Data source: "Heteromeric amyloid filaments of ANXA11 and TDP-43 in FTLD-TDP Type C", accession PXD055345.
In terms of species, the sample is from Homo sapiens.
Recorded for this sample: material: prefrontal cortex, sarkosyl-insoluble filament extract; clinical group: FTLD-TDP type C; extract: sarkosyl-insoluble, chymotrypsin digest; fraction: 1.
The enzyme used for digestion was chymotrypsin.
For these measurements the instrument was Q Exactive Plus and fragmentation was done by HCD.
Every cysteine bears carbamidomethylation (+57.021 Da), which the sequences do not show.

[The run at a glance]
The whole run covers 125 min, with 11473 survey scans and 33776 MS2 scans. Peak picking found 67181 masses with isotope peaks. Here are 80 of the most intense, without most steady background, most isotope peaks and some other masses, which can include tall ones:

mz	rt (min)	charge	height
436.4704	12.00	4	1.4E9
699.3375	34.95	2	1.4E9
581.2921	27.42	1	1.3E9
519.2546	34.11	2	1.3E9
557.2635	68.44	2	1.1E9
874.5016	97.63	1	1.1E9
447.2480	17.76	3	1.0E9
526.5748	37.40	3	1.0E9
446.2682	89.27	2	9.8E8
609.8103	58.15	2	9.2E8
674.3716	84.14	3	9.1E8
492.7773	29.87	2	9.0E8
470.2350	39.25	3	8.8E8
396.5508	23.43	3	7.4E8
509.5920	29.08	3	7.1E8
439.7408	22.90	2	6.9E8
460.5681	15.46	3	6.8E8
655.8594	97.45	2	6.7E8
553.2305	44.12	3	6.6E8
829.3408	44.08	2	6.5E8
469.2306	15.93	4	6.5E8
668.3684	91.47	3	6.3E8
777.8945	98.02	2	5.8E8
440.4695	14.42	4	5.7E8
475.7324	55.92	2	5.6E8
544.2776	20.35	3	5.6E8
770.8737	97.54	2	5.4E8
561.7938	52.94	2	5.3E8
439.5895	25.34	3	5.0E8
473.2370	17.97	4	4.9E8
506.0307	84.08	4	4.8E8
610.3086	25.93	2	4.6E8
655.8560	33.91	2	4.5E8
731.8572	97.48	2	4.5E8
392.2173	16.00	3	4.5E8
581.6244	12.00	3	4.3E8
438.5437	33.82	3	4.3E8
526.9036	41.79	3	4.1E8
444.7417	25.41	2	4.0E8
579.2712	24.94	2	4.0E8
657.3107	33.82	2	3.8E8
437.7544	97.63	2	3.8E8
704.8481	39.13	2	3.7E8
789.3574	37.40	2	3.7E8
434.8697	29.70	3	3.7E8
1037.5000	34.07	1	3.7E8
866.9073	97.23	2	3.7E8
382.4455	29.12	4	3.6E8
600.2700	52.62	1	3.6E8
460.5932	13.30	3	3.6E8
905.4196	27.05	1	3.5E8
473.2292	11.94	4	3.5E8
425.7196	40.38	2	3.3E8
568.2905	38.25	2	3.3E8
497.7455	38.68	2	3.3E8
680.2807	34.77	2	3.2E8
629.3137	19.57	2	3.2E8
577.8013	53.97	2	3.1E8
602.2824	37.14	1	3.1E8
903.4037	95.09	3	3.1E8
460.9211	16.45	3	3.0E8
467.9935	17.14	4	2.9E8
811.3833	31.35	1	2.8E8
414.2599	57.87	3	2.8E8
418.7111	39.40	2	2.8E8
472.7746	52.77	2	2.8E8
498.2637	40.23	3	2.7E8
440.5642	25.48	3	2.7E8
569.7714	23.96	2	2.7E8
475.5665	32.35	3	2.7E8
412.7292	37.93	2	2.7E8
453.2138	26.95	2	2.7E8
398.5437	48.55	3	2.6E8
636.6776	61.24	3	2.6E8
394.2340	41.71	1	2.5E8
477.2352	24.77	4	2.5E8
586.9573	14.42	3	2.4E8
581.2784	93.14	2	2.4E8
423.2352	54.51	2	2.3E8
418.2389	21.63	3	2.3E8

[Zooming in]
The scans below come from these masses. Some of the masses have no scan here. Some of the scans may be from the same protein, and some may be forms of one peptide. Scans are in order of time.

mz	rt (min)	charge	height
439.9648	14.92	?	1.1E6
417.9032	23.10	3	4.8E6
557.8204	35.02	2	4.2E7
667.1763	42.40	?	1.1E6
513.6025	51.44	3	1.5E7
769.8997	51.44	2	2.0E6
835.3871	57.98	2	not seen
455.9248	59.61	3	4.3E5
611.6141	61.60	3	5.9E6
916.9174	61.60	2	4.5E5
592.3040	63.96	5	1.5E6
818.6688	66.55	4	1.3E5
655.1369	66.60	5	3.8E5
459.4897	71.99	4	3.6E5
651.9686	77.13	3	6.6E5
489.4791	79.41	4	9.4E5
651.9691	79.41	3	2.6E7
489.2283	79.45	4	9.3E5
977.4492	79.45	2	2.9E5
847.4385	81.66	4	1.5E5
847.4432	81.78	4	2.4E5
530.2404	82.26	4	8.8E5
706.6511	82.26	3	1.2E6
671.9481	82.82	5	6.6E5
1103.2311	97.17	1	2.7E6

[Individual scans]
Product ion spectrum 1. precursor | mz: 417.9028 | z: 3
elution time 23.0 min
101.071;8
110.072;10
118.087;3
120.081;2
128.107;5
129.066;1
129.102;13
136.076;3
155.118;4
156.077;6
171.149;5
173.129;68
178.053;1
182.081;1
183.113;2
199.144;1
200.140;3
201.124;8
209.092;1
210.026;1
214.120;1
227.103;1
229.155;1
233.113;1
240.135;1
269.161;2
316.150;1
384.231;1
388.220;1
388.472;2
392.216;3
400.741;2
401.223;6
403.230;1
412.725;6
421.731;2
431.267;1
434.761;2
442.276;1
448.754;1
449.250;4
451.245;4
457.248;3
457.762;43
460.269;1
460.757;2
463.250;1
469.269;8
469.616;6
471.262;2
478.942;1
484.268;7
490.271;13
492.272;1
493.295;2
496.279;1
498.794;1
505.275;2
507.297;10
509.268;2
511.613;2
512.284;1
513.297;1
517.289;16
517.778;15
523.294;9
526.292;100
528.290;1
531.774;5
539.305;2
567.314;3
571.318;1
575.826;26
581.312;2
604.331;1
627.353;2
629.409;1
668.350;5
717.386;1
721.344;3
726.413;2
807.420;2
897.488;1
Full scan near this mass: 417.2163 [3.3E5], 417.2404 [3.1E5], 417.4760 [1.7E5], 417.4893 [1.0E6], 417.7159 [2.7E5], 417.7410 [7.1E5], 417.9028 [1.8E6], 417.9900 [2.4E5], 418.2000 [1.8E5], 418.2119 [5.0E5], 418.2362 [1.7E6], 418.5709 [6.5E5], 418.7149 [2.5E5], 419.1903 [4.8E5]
Likeliest peptide: TVNLREGGRLH
Confidence: 99%
Source protein: Pleckstrin homology domain-containing family B member 1 (PLEKHB1, Q9UF11)
Fragment assignments: 156.077 y1 | 269.161 y2 | 539.305 y5 | 668.350 y6 | 412.725 y7(2+) | 469.269 y8(2+) | 526.292 y9(2+) | 575.826 y10(2+) | 201.124 b2 | 492.272 b9(2+) | 807.420 y7-NH3 | 460.269 y8-H2O(2+) | 460.757 y8-NH3(2+) | 517.289 y9-H2O(2+) | 517.778 y9-NH3(2+) | 183.113 b2-H2O | 173.129 a2 | 214.120 internal VN | 110.072 imm(H)

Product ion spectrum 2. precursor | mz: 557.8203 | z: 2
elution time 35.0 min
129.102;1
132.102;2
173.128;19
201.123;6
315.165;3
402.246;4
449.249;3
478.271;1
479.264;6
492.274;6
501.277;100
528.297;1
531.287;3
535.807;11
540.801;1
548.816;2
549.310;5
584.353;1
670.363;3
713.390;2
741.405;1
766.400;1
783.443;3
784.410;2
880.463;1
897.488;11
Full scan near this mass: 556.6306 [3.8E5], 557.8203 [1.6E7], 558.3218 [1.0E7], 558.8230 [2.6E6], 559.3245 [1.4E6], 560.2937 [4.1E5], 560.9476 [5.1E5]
Compared with scan 1, this peptide measures about 137.06 Da lighter. Recurring here: that scan's b2 and b9(2+). Shifted by that mass: that scan's y2 to 132.102 (y1 here), y5 to 402.246 (y4 here), y6 to 531.287 (y5 here).
Likeliest peptide: TVNLREGGRL
Confidence: 99%
Source protein: Pleckstrin homology domain-containing family B member 1 (PLEKHB1, Q9UF11)
Fragment assignments: 132.102 y1 | 402.246 y4 | 531.287 y5 | 201.123 b2 | 315.165 b3 | 584.353 b5 | 713.390 b6 | 492.274 b9(2+) | 670.363 y6-NH3 | 783.443 y7-NH3 | 897.488 y8-NH3 | 449.249 y8-NH3(2+) | 173.128 a2 | 548.816 precursor-H2O(2+) | 549.310 precursor-NH3(2+)

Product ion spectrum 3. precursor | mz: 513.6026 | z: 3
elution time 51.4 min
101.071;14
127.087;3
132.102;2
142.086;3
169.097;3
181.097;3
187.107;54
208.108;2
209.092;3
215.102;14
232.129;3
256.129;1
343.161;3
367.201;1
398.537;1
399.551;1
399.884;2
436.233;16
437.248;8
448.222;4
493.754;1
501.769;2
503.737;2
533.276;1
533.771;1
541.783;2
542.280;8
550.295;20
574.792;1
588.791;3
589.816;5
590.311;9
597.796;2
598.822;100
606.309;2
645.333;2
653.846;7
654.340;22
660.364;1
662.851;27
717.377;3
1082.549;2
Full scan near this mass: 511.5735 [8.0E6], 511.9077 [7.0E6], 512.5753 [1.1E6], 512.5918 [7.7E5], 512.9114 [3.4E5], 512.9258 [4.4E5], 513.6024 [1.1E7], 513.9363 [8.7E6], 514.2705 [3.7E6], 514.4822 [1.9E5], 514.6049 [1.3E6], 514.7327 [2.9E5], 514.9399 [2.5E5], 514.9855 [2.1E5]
Likeliest peptide: DVQPPEGRSRDGLL
Confidence: 99%
Source protein: Pleckstrin homology domain-containing family B member 1 (PLEKHB1, Q9UF11)
Fragment assignments: 132.102 y1 | 660.364 y6 | 437.248 y8(2+) | 501.769 y9(2+) | 550.295 y10(2+) | 598.822 y11(2+) | 399.551 y11(3+) | 662.851 y12(2+) | 215.102 b2 | 343.161 b3 | 1082.549 y10-NH3 | 541.783 y10-NH3(2+) | 589.816 y11-H2O(2+) | 590.311 y11-NH3(2+) | 653.846 y12-H2O(2+) | 654.340 y12-NH3(2+) | 187.107 a2 | 101.071 imm(Q)

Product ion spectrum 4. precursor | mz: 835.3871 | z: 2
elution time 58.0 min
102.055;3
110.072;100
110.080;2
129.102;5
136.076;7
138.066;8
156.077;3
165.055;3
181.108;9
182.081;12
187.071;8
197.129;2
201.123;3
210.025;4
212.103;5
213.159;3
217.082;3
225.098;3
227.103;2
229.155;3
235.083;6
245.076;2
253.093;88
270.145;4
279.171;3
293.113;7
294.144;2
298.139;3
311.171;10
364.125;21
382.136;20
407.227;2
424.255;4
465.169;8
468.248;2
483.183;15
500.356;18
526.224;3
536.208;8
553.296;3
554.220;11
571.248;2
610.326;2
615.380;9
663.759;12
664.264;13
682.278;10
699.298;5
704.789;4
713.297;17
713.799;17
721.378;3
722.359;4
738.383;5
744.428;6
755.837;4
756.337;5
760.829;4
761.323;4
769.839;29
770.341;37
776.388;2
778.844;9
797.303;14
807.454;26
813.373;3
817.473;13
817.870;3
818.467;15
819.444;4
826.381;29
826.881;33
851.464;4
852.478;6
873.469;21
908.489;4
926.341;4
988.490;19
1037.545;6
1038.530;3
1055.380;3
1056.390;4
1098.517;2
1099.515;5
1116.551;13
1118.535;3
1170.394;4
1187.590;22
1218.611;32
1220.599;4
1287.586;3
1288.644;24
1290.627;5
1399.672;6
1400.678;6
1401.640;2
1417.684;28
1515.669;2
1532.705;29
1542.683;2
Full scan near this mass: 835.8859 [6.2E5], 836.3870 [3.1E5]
Likeliest peptide: HDETAQDEEDRVLI
Confidence: 99%
Source protein: Pleckstrin homology domain-containing family B member 1 (PLEKHB1, Q9UF11)
Fragment assignments: 500.356 y4 | 615.380 y5 | 744.428 y6 | 873.469 y7 | 988.490 y8 | 1116.551 y9 | 1187.590 y10 | 1288.644 y11 | 1417.684 y12 | 1532.705 y13 | 253.093 b2 | 382.136 b3 | 483.183 b4 | 554.220 b5 | 682.278 b6 | 797.303 b7 | 926.341 b8 | 663.759 b11(2+) | 713.297 b12(2+) | 769.839 b13(2+) | 1399.672 y12-H2O | 1515.669 y13-NH3 | 235.083 b2-H2O | 364.125 b3-H2O | 465.169 b4-H2O | 536.208 b5-H2O | 664.264 b6-H2O | 704.789 b12-NH3(2+) | 760.829 b13-H2O(2+) | 761.323 b13-NH3(2+) | 225.098 a2 | 526.224 a5 | 826.381 precursor-H2O(2+) | 826.881 precursor-NH3(2+) | 213.159 internal VL | 217.082 internal DE-CO | 245.076 internal DE | 102.055 imm(E) | 110.072 imm(H) | 713.799 b12(2+) 13C | 770.341 b13(2+) 13C | 1400.678 y12-H2O 13C

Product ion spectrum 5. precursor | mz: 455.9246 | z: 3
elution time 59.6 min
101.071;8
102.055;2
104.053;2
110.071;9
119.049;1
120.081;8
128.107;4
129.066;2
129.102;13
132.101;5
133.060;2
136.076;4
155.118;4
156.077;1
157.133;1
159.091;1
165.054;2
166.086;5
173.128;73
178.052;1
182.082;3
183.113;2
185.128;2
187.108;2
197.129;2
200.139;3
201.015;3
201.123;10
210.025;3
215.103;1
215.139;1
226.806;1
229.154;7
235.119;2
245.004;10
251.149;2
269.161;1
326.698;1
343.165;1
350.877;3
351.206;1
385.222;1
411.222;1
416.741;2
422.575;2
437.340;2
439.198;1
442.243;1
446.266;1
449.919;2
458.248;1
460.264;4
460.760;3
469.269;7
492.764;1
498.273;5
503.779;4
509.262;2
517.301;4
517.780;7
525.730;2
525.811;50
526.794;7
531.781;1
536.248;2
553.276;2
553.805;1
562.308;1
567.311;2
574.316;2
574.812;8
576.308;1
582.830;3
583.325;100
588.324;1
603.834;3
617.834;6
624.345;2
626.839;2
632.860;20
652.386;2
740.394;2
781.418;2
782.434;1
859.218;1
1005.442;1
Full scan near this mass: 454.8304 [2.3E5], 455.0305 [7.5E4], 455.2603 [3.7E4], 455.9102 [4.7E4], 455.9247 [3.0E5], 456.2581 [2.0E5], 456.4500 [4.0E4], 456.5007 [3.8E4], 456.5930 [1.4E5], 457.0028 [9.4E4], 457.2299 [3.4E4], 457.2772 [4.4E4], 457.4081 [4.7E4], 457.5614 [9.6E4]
Relative to scan 1, this peptide measures about 114.07 Da heavier. The peaks in common include scan 1's b2. Shifted by that mass, divided by the ion's charge: scan 1's y9(2+) to 583.325 (y10(2+) here), y10(2+) to 632.860 (y11(2+) here).
Likeliest peptide: TVN(+0.98)LREGGRLHL
Confidence: 99%
Source protein: Pleckstrin homology domain-containing family B member 1 (PLEKHB1, Q9UF11)
Fragment assignments: 132.101 y1 | 269.161 y2 | 652.386 y6 | 326.698 y6(2+) | 469.269 y8(2+) | 525.811 y9(2+) | 350.877 y9(3+) | 583.325 y10(2+) | 632.860 y11(2+) | 201.123 b2 | 492.764 b9(2+) | 617.834 b11(2+) | 251.149 y2-H2O | 460.264 y8-H2O(2+) | 460.760 y8-NH3(2+) | 517.301 y9-NH3(2+) | 574.316 y10-H2O(2+) | 574.812 y10-NH3(2+) | 624.345 y11-NH3(2+) | 183.113 b2-H2O | 411.222 b4-H2O | 173.128 a2 | 449.919 precursor-H2O(3+) | 187.108 internal VN(+0.98)-CO | 215.103 internal VN(+0.98) | 385.222 internal N(+0.98)LR | 102.055 imm(E) | 110.071 imm(H)

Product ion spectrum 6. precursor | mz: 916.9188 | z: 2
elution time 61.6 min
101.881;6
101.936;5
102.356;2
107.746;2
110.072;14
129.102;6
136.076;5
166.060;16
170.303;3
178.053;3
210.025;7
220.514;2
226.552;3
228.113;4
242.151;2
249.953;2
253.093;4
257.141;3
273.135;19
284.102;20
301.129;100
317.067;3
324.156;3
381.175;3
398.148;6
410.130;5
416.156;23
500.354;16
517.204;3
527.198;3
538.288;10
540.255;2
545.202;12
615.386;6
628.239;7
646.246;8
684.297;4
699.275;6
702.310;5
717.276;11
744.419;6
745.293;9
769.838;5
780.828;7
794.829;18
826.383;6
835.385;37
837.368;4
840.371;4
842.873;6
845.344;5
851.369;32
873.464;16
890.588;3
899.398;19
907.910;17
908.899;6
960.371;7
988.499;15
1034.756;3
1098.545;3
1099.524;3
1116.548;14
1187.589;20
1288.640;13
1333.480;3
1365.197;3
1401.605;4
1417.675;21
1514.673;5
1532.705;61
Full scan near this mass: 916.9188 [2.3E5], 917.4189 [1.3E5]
Against scan 4, the neutral mass is about 163.06 Da heavier. Recurring here: scan 4's y6, y7, y8, y9, y10, y11, y12 and y13. Shifted by that mass: that scan's b2 to 416.156 (b3 here), b3 to 545.202 (b4 here), b4 to 646.246 (b5 here), b5 to 717.276 (b6 here), b6 to 845.344 (b7 here).
Likeliest peptide: YHDETAQDEEDRVLI
Confidence: 99%
Source protein: Pleckstrin homology domain-containing family B member 1 (PLEKHB1, Q9UF11)
Fragment assignments: 500.354 y4 | 615.386 y5 | 744.419 y6 | 873.464 y7 | 988.499 y8 | 1116.548 y9 | 1187.589 y10 | 1288.640 y11 | 1417.675 y12 | 1532.705 y13 | 835.385 y14(2+) | 301.129 b2 | 416.156 b3 | 545.202 b4 | 646.246 b5 | 717.276 b6 | 845.344 b7 | 960.371 b8 | 1333.480 b11 | 745.293 b12(2+) | 794.829 b13(2+) | 851.369 b14(2+) | 1098.545 y9-H2O | 1099.524 y9-NH3 | 826.383 y14-H2O(2+) | 398.148 b3-H2O | 628.239 b5-H2O | 699.275 b6-H2O | 273.135 a2 | 517.204 a4 | 907.910 precursor-H2O(2+) | 253.093 internal HD | 110.072 imm(H) | 136.076 imm(Y)

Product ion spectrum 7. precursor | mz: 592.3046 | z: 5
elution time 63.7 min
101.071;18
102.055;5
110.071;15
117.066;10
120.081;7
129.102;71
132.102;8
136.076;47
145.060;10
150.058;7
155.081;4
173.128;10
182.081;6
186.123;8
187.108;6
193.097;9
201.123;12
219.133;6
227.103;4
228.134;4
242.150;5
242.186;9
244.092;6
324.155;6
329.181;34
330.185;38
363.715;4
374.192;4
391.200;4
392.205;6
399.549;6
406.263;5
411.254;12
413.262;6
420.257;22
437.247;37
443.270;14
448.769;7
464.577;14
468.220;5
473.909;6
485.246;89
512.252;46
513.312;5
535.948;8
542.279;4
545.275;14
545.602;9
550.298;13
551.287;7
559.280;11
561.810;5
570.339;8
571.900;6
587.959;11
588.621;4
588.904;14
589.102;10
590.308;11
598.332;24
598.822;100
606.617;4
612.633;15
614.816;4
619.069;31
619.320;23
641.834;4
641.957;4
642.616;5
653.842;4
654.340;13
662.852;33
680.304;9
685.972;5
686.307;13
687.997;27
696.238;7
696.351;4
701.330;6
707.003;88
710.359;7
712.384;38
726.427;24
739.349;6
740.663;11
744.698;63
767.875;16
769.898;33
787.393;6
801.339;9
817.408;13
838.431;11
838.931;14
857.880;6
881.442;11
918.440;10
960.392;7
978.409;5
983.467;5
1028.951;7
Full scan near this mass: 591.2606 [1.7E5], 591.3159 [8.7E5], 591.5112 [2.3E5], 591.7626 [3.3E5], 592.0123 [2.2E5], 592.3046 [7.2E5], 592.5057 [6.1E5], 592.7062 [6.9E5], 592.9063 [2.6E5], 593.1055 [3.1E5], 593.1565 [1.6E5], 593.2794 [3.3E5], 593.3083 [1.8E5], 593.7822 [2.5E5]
Compared with scan 3, the neutral mass is about 1418.70 Da heavier. Recurring here: scan 3's y1, y8(2+), y10(2+), y11(2+), y11(3+) and y12(2+).
Likeliest peptide: NVRDIKIGPECHDVQPPEGRSRDGLL
Confidence: 99%
Source protein: Pleckstrin homology domain-containing family B member 1 (PLEKHB1, Q9UF11)
Fragment assignments: 132.102 y1 | 437.247 y8(2+) | 550.298 y10(2+) | 598.822 y11(2+) | 399.549 y11(3+) | 662.852 y12(2+) | 712.384 y13(2+) | 769.898 y14(2+) | 838.431 y15(2+) | 559.280 y15(3+) | 918.440 y16(2+) | 612.633 y16(3+) | 687.997 y18(3+) | 707.003 y19(3+) | 744.698 y20(3+) | 787.393 y21(3+) | 485.246 b4 | 598.332 b5 | 726.427 b6 | 363.715 b6(2+) | 420.257 b7(2+) | 448.769 b8(2+) | 561.810 b10(2+) | 641.834 b11(2+) | 710.359 b12(2+) | 473.909 b12(3+) | 767.875 b13(2+) | 512.252 b13(3+) | 817.408 b14(2+) | 545.275 b14(3+) | 881.442 b15(2+) | 587.959 b15(3+) | 590.308 y11-NH3(2+) | 653.842 y12-H2O(2+) | 654.340 y12-NH3(2+) | 468.220 b4-NH3 | 411.254 b7-H2O(2+) | 186.123 a2 | 570.339 a5 | 588.904 precursor-NH3(5+) | 155.081 internal GP | 227.103 internal PE | 228.134 internal VQ | 242.186 internal IK | 324.155 internal PPE | 513.312 internal RDIK | 101.071 imm(Q) | 102.055 imm(E) | 110.071 imm(H) | 589.102 precursor-NH3(5+) 13C | 838.931 y15(2+) 13C

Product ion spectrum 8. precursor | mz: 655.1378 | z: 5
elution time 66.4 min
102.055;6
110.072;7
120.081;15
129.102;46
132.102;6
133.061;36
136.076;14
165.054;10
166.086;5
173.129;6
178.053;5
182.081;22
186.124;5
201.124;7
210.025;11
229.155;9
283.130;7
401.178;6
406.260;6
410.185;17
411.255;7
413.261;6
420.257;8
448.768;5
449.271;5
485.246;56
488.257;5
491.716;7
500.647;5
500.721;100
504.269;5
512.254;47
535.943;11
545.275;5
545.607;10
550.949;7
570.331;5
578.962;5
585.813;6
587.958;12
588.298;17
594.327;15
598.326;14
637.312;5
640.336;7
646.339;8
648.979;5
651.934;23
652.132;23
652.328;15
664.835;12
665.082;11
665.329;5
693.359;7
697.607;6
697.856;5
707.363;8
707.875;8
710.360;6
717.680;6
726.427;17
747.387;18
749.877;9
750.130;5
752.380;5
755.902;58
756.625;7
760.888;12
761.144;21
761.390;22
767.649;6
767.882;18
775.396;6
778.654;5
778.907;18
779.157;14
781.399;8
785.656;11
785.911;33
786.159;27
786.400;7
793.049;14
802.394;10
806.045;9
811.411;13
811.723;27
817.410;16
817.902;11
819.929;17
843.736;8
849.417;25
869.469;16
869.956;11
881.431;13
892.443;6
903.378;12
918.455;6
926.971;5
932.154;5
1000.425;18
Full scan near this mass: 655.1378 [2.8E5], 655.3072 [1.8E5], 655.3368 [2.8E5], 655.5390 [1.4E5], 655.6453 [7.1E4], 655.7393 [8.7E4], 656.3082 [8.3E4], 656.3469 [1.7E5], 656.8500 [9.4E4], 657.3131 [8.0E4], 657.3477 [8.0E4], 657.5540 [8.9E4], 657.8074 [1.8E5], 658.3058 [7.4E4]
Against scan 7, the neutral mass is about 314.17 Da heavier. The peaks in common include that scan's b8(2+), b12(2+), b13(2+), b13(3+), b14(2+), b14(3+), b15(2+) and b15(3+). Shifted by that mass, divided by the ion's charge: scan 7's y8(2+) to 594.327 (y11(2+) here), y11(2+) to 755.902 (y14(2+) here), y11(3+) to 504.269 (y14(3+) here), y12(2+) to 819.929 (y15(2+) here), y13(2+) to 869.469 (y16(2+) here).
Likeliest peptide: NVRDIKIGPECHDVQPPEGRSRDGLLTVN
Confidence: 90%
Source protein: Pleckstrin homology domain-containing family B member 1 (PLEKHB1, Q9UF11)
Fragment assignments: 133.061 y1 | 594.327 y11(2+) | 755.902 y14(2+) | 504.269 y14(3+) | 819.929 y15(2+) | 869.469 y16(2+) | 926.971 y17(2+) | 811.723 y22(3+) | 849.417 y23(3+) | 485.246 b4 | 598.326 b5 | 726.427 b6 | 420.257 b7(2+) | 448.768 b8(2+) | 710.360 b12(2+) | 767.882 b13(2+) | 512.254 b13(3+) | 817.410 b14(2+) | 545.275 b14(3+) | 881.431 b15(2+) | 587.958 b15(3+) | 585.813 y11-NH3(2+) | 747.387 y14-NH3(2+) | 811.411 y15-NH3(2+) | 918.455 y17-NH3(2+) | 411.255 b7-H2O(2+) | 186.124 a2 | 570.331 a5 | 102.055 imm(E) | 110.072 imm(H) | 449.271 b8(2+) 13C | 545.607 b14(3+) 13C | 588.298 b15(3+) 13C

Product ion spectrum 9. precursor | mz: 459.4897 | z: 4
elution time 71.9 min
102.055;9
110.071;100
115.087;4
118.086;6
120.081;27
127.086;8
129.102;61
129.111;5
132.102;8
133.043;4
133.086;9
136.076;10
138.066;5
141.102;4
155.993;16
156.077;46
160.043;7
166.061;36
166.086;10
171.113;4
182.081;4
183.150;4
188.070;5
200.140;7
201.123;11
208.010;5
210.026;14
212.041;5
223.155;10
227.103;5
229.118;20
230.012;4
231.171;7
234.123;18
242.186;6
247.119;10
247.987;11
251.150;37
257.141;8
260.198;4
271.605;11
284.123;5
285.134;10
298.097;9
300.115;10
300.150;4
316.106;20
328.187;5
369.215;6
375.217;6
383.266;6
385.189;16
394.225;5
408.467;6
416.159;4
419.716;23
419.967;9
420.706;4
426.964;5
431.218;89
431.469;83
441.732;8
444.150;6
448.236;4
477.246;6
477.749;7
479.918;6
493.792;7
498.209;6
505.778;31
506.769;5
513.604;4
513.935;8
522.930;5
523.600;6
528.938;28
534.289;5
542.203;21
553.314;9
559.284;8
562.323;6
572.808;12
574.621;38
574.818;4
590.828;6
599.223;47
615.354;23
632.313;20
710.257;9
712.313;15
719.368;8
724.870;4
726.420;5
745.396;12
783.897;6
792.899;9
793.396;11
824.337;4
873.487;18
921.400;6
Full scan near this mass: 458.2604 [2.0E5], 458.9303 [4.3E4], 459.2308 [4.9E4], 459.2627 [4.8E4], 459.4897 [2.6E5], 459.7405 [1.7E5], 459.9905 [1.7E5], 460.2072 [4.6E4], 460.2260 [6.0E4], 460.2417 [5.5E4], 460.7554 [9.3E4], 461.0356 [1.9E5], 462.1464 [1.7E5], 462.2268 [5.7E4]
Likeliest peptide: IHFNVRDIKIGPECH
Confidence: 99%
Source protein: Pleckstrin homology domain-containing family B member 1 (PLEKHB1, Q9UF11)
Fragment assignments: 156.077 y1 | 316.106 y2 | 542.203 y4 | 271.605 y4(2+) | 599.223 y5 | 300.115 y5(2+) | 712.313 y6 | 420.706 y7(2+) | 477.246 y8(2+) | 719.368 y12(2+) | 479.918 y12(3+) | 792.899 y13(2+) | 528.938 y13(3+) | 574.621 y14(3+) | 431.218 y14(4+) | 251.150 b2 | 441.732 b7(2+) | 562.323 b9(2+) | 375.217 b9(3+) | 138.066 y1-H2O | 298.097 y2-H2O | 783.897 y13-H2O(2+) | 553.314 b9-H2O(2+) | 223.155 a2 | 284.123 internal GPE | 102.055 imm(E) | 110.071 imm(H) | 120.081 imm(F) | 133.043 imm(C(cam)) | 431.469 y14(4+) 13C | 477.749 y8(2+) 13C | 793.396 y13(2+) 13C

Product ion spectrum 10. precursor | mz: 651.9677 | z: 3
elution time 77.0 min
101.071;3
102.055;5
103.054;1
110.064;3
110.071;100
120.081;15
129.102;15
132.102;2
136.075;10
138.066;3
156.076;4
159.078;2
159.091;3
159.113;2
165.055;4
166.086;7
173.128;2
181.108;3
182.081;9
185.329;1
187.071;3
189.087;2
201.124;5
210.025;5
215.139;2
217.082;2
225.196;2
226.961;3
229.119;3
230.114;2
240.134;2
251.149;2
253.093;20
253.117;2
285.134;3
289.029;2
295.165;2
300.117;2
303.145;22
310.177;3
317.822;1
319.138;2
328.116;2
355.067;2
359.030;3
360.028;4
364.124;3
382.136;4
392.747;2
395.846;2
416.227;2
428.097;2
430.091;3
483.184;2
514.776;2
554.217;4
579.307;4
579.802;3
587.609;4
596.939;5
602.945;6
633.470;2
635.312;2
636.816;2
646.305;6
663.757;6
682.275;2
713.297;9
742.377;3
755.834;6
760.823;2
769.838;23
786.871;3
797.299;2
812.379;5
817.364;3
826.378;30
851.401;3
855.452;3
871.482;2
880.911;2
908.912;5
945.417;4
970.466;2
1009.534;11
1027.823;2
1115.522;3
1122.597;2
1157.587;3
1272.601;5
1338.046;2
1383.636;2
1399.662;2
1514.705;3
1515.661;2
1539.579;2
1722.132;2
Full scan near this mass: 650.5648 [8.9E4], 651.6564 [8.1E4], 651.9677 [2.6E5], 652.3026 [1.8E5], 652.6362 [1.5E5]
Relative to scan 4, this peptide measures about 284.12 Da heavier. Shared peaks include scan 4's b3, b4, b5, b6, b7, b11(2+), b12(2+) and b13(2+). Moved by the same mass: scan 4's y7 to 1157.587 (y9 here), y8 to 1272.601 (y10 here).
Likeliest peptide: HDETAQDEEDRVLIHF
Confidence: 99%
Source protein: Pleckstrin homology domain-containing family B member 1 (PLEKHB1, Q9UF11)
Fragment assignments: 166.086 y1 | 303.145 y2 | 416.227 y3 | 392.747 y6(2+) | 514.776 y8(2+) | 1157.587 y9 | 579.307 y9(2+) | 1272.601 y10 | 636.816 y10(2+) | 786.871 y13(2+) | 851.401 y14(2+) | 908.912 y15(2+) | 253.093 b2 | 382.136 b3 | 483.184 b4 | 554.217 b5 | 682.275 b6 | 797.299 b7 | 663.757 b11(2+) | 713.297 b12(2+) | 769.838 b13(2+) | 826.378 b14(2+) | 285.134 y2-H2O | 1383.636 y11-NH3 | 364.124 b3-H2O | 760.823 b13-H2O(2+) | 817.364 b14-H2O(2+) | 646.305 precursor-NH3(3+) | 251.149 internal IH | 101.071 imm(Q) | 102.055 imm(E) | 110.071 imm(H) | 120.081 imm(F)

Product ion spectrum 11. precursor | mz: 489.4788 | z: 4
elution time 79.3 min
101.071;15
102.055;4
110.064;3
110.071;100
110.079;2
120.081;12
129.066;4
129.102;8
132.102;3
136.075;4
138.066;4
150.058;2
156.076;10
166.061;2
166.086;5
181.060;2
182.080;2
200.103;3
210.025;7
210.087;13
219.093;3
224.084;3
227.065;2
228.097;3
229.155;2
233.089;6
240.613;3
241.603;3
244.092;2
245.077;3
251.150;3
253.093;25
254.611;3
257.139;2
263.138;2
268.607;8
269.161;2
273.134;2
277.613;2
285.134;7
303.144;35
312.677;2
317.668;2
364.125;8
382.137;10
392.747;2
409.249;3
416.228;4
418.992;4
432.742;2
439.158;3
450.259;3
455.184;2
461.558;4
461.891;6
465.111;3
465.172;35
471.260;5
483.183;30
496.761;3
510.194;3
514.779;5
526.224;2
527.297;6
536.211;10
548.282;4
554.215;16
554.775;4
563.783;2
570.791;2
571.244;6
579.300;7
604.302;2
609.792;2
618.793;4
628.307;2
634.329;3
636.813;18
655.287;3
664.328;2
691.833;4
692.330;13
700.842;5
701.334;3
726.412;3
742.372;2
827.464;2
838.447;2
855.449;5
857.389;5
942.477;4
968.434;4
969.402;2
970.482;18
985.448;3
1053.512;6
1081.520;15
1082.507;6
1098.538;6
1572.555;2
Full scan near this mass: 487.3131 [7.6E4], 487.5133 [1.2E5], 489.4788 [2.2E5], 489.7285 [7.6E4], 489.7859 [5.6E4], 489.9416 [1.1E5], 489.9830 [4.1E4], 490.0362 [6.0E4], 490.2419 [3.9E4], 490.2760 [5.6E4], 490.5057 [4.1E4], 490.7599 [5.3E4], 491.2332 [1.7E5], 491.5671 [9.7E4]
Likeliest peptide: HDETAQDEEDRVLIHF with an M+1 precursor
Confidence: 99%
Source protein: Pleckstrin homology domain-containing family B member 1 (PLEKHB1, Q9UF11)
Fragment assignments: 166.086 y1 | 303.144 y2 | 416.228 y3 | 392.747 y6(2+) | 450.259 y7(2+) | 514.779 y8(2+) | 579.300 y9(2+) | 636.813 y10(2+) | 700.842 y11(2+) | 253.093 b2 | 382.137 b3 | 483.183 b4 | 554.215 b5 | 277.613 b5(2+) | 285.134 y2-H2O | 570.791 y9-NH3(2+) | 691.833 y11-H2O(2+) | 692.330 y11-NH3(2+) | 364.125 b3-H2O | 465.172 b4-H2O | 233.089 b4-H2O(2+) | 536.211 b5-H2O | 268.607 b5-H2O(2+) | 526.224 a5 | 200.103 internal AQ | 227.065 internal DE-H2O | 244.092 internal QD | 245.077 internal DE | 251.150 internal IH | 101.071 imm(Q) | 102.055 imm(E) | 110.071 imm(H) | 120.081 imm(F)

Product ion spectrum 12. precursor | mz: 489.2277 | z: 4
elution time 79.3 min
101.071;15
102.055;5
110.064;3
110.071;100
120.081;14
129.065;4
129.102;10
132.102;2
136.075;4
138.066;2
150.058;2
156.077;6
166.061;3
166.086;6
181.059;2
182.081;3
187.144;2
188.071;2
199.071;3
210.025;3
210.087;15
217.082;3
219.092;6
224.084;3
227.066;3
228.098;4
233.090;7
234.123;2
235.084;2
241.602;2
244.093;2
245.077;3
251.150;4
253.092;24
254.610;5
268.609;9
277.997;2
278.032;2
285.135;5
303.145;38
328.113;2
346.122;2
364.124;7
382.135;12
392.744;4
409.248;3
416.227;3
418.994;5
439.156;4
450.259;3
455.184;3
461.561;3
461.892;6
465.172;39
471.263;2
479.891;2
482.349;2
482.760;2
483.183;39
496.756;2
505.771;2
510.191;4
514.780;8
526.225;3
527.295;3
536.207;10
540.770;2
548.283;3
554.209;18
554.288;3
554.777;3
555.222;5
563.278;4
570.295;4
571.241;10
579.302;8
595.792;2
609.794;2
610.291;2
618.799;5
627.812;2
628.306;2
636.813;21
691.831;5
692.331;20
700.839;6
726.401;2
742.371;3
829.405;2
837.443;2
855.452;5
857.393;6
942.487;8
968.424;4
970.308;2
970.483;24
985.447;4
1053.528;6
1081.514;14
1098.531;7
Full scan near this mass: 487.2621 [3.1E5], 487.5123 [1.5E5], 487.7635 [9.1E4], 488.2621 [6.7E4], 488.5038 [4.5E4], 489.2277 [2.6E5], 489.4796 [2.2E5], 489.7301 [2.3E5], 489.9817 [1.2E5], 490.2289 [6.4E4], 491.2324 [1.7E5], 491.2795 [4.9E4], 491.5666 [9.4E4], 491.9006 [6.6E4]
Same neutral mass as scan 10, at another charge, but 2 min later. The peaks in common include that scan's b4, y1, y2, y3, y6(2+), y8(2+), y9(2+) and y10(2+).
Likeliest peptide: HDETAQDEEDRVLIHF
Confidence: 99%
Source protein: Pleckstrin homology domain-containing family B member 1 (PLEKHB1, Q9UF11)
Fragment assignments: 166.086 y1 | 303.145 y2 | 416.227 y3 | 392.744 y6(2+) | 450.259 y7(2+) | 514.780 y8(2+) | 579.302 y9(2+) | 636.813 y10(2+) | 700.839 y11(2+) | 253.092 b2 | 382.135 b3 | 483.183 b4 | 285.135 y2-H2O | 505.771 y8-H2O(2+) | 570.295 y9-H2O(2+) | 627.812 y10-H2O(2+) | 628.306 y10-NH3(2+) | 691.831 y11-H2O(2+) | 692.331 y11-NH3(2+) | 235.084 b2-H2O | 364.124 b3-H2O | 465.172 b4-H2O | 233.090 b4-H2O(2+) | 536.207 b5-H2O | 268.609 b5-H2O(2+) | 455.184 a4 | 217.082 internal DE-CO | 227.066 internal DE-H2O | 244.093 internal QD | 245.077 internal DE | 251.150 internal IH | 328.113 internal DET-H2O | 346.122 internal DET | 101.071 imm(Q) | 102.055 imm(E) | 110.071 imm(H) | 120.081 imm(F)

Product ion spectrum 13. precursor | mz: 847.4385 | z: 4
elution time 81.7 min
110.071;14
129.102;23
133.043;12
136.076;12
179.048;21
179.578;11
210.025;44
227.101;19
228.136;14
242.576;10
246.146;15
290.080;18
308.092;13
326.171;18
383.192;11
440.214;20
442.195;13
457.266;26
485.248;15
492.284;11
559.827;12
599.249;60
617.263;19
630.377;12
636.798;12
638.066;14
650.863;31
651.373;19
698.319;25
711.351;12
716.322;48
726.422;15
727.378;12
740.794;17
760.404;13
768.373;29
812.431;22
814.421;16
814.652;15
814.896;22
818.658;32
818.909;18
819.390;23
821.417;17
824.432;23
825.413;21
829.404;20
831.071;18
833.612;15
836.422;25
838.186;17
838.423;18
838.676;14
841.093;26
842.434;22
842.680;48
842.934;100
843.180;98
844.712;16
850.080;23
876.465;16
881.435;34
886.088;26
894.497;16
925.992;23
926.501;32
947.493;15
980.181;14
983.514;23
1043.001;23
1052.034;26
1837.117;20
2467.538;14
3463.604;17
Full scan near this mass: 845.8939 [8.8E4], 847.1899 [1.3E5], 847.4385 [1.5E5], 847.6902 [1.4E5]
Likeliest peptide: NVRDIKIGPECHDVQPPEGRSRDGLLTVNL with an M+2 precursor
Confidence: 90%
Source protein: Pleckstrin homology domain-containing family B member 1 (PLEKHB1, Q9UF11)
Fragment assignments: 246.146 y2 | 650.863 y12(2+) | 812.431 y15(2+) | 876.465 y16(2+) | 925.992 y17(2+) | 983.514 y18(2+) | 1052.034 y19(2+) | 485.248 b4 | 726.422 b6 | 881.435 b15(2+) | 1043.001 b18(2+) | 886.088 b23(3+) | 492.284 y9-NH3(2+) | 842.434 precursor-H2O(4+) | 842.680 precursor-NH3(4+) | 110.071 imm(H) | 133.043 imm(C(cam)) | 842.934 precursor-NH3(4+) 13C | 843.180 precursor-NH3(4+) 13C2 | 926.501 y17(2+) 13C

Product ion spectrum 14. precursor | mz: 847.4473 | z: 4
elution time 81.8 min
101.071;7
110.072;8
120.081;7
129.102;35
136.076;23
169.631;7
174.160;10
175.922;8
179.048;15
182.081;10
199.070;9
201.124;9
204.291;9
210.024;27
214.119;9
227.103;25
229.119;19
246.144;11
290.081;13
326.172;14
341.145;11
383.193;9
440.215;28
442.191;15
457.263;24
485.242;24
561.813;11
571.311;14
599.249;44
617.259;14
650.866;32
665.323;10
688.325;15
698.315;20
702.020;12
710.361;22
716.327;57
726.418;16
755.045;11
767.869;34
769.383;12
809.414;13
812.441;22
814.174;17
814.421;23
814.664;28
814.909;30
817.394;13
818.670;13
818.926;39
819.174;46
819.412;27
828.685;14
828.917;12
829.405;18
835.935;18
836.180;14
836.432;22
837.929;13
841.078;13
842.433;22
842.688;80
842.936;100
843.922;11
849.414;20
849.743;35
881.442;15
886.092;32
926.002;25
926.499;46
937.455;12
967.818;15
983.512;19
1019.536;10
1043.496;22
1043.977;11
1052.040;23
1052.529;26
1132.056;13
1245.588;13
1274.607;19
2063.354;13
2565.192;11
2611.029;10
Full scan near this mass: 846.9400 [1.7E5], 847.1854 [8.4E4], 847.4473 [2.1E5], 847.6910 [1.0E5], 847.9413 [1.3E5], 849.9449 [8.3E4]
Likeliest peptide: NVRDIKIGPECHDVQPPEGRSRDGLLTVNL with an M+2 precursor
Confidence: 90%
Source protein: Pleckstrin homology domain-containing family B member 1 (PLEKHB1, Q9UF11)
Fragment assignments: 246.144 y2 | 650.866 y12(2+) | 812.441 y15(2+) | 926.002 y17(2+) | 983.512 y18(2+) | 1052.040 y19(2+) | 1132.056 y20(2+) | 755.045 y20(3+) | 849.414 y23(3+) | 214.119 b2 | 485.242 b4 | 726.418 b6 | 561.813 b10(2+) | 710.361 b12(2+) | 767.869 b13(2+) | 817.394 b14(2+) | 881.442 b15(2+) | 886.092 b23(3+) | 229.119 y2-NH3 | 842.433 precursor-H2O(4+) | 842.688 precursor-NH3(4+) | 457.263 internal GRSR | 101.071 imm(Q) | 110.072 imm(H) | 842.936 precursor-NH3(4+) 13C | 849.743 y23(3+) 13C | 926.499 y17(2+) 13C

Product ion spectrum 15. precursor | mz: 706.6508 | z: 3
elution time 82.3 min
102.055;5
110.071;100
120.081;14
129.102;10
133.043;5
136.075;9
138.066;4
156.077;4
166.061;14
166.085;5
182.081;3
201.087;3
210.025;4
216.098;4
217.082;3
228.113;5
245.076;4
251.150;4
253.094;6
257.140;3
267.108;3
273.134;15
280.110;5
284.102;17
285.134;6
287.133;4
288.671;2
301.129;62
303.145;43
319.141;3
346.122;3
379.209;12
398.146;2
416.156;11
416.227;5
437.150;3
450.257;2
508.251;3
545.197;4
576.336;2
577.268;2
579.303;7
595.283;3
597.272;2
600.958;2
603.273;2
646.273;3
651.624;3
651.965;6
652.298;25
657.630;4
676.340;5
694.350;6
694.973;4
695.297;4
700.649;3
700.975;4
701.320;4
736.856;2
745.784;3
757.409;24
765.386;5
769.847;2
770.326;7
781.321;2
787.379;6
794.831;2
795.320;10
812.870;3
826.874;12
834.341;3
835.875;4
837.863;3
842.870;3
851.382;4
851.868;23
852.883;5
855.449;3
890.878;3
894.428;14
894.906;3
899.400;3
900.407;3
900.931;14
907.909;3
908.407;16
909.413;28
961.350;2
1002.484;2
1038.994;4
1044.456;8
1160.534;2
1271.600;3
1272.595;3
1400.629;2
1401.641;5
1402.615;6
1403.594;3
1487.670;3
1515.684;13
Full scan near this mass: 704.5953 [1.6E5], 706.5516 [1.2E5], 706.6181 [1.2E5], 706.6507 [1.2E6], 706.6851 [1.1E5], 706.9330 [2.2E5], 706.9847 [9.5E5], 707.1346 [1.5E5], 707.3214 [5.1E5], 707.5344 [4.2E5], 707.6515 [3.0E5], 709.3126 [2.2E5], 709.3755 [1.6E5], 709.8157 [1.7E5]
Against scan 12, the neutral mass is about 164.05 Da heavier. The peaks in common include that scan's y1, y2, y3, y7(2+) and y9(2+).
Likeliest peptide: YHDETAQ(+0.98)DEEDRVLIHF
Confidence: 95%
Source protein: Pleckstrin homology domain-containing family B member 1 (PLEKHB1, Q9UF11)
Fragment assignments: 166.085 y1 | 303.145 y2 | 416.227 y3 | 450.257 y7(2+) | 579.303 y9(2+) | 736.856 y12(2+) | 787.379 y13(2+) | 909.413 y15(2+) | 652.298 y16(3+) | 301.129 b2 | 416.156 b3 | 545.197 b4 | 961.350 b8 | 745.784 b12(2+) | 795.320 b13(2+) | 851.868 b14(2+) | 908.407 b15(2+) | 285.134 y2-H2O | 900.407 y15-H2O(2+) | 398.146 b3-H2O | 899.400 b15-H2O(2+) | 273.134 a2 | 700.649 precursor-H2O(3+) | 700.975 precursor-NH3(3+) | 201.087 internal AQ(+0.98) | 217.082 internal DE-CO | 245.076 internal DE | 251.150 internal IH | 253.094 internal HD | 346.122 internal DET | 102.055 imm(E) | 110.071 imm(H) | 120.081 imm(F) | 136.075 imm(Y)

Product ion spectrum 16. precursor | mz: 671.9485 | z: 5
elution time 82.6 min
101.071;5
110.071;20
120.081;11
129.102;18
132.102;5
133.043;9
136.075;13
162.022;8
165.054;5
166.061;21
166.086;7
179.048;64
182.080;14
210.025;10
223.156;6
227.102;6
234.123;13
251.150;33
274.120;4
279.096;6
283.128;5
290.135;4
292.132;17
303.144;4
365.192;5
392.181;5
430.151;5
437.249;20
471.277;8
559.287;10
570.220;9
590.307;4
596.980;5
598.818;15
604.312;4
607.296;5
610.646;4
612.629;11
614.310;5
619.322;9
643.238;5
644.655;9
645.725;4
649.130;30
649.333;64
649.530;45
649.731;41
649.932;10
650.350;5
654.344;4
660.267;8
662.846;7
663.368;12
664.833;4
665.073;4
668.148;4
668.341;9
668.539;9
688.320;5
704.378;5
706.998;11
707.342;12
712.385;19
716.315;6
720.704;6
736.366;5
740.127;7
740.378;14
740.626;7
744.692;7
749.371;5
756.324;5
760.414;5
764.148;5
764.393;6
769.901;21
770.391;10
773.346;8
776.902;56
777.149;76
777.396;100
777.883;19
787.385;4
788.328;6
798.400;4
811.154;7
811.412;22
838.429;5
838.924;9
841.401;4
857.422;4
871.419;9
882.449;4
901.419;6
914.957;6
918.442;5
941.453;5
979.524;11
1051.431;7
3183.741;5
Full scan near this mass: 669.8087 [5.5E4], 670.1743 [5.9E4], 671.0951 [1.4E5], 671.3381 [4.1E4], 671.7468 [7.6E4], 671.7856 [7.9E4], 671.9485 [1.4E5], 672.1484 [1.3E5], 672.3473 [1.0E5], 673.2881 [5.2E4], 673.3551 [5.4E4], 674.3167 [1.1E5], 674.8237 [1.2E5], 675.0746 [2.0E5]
Likeliest peptide: IHFNVRDIKIGPECHDVQPPEGRSRDGLL with an M+1 precursor
Confidence: 90%
Source protein: Pleckstrin homology domain-containing family B member 1 (PLEKHB1, Q9UF11)
Fragment assignments: 132.102 y1 | 437.249 y8(2+) | 598.818 y11(2+) | 662.846 y12(2+) | 712.385 y13(2+) | 769.901 y14(2+) | 838.429 y15(2+) | 559.287 y15(3+) | 918.442 y16(2+) | 612.629 y16(3+) | 706.998 y19(3+) | 744.692 y20(3+) | 787.385 y21(3+) | 649.130 y28(5+) | 251.150 b2 | 882.449 b7 | 760.414 b13(2+) | 644.655 b16(3+) | 590.307 y11-NH3(2+) | 654.344 y12-NH3(2+) | 223.156 a2 | 668.148 precursor-H2O(5+) | 668.341 precursor-NH3(5+) | 101.071 imm(Q) | 110.071 imm(H) | 120.081 imm(F) | 133.043 imm(C(cam)) | 649.333 y28(5+) 13C | 649.530 y28(5+) 13C2 | 649.731 y28(5+) 13C3 | 668.539 precursor-NH3(5+) 13C | 838.924 y15(2+) 13C

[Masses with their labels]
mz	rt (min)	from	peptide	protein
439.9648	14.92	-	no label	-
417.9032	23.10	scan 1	TVNLREGGRLH	PLEKHB1
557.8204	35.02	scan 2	TVNLREGGRL	PLEKHB1
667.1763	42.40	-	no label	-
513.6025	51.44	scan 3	DVQPPEGRSRDGLL	PLEKHB1
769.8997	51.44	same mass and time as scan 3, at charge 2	DVQPPEGRSRDGLL	PLEKHB1
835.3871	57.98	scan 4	HDETAQDEEDRVLI	PLEKHB1
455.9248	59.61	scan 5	TVN(+0.98)LREGGRLHL	PLEKHB1
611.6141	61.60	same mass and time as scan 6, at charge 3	YHDETAQDEEDRVLI	PLEKHB1
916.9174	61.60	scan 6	YHDETAQDEEDRVLI	PLEKHB1
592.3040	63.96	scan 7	NVRDIKIGPECHDVQPPEGRSRDGLL	PLEKHB1
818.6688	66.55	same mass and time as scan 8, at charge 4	NVRDIKIGPECHDVQPPEGRSRDGLLTVN	PLEKHB1
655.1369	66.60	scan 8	NVRDIKIGPECHDVQPPEGRSRDGLLTVN	PLEKHB1
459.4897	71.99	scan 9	IHFNVRDIKIGPECH	PLEKHB1
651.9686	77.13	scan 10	HDETAQDEEDRVLIHF	PLEKHB1
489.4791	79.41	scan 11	HDETAQDEEDRVLIHF with an M+1 precursor	PLEKHB1
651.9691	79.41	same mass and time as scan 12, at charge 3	HDETAQDEEDRVLIHF	PLEKHB1
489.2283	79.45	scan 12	HDETAQDEEDRVLIHF	PLEKHB1
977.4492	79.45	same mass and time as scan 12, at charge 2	HDETAQDEEDRVLIHF	PLEKHB1
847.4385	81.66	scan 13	NVRDIKIGPECHDVQPPEGRSRDGLLTVNL with an M+2 precursor	PLEKHB1
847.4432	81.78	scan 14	NVRDIKIGPECHDVQPPEGRSRDGLLTVNL with an M+2 precursor	PLEKHB1
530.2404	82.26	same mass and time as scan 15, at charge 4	YHDETAQ(+0.98)DEEDRVLIHF	PLEKHB1
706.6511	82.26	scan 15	YHDETAQ(+0.98)DEEDRVLIHF	PLEKHB1
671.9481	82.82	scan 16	IHFNVRDIKIGPECHDVQPPEGRSRDGLL with an M+1 precursor	PLEKHB1
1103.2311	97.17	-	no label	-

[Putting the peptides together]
- Scans 1, 2, 3, 4, 5, 6, 7, 8, 9, 10, 11, 12, 13, 14, 15 and 16: 13 peptides of Pleckstrin homology domain-containing family B member 1 (PLEKHB1, Q9UF11). These scans cover residues 54-108 of its 243 residues.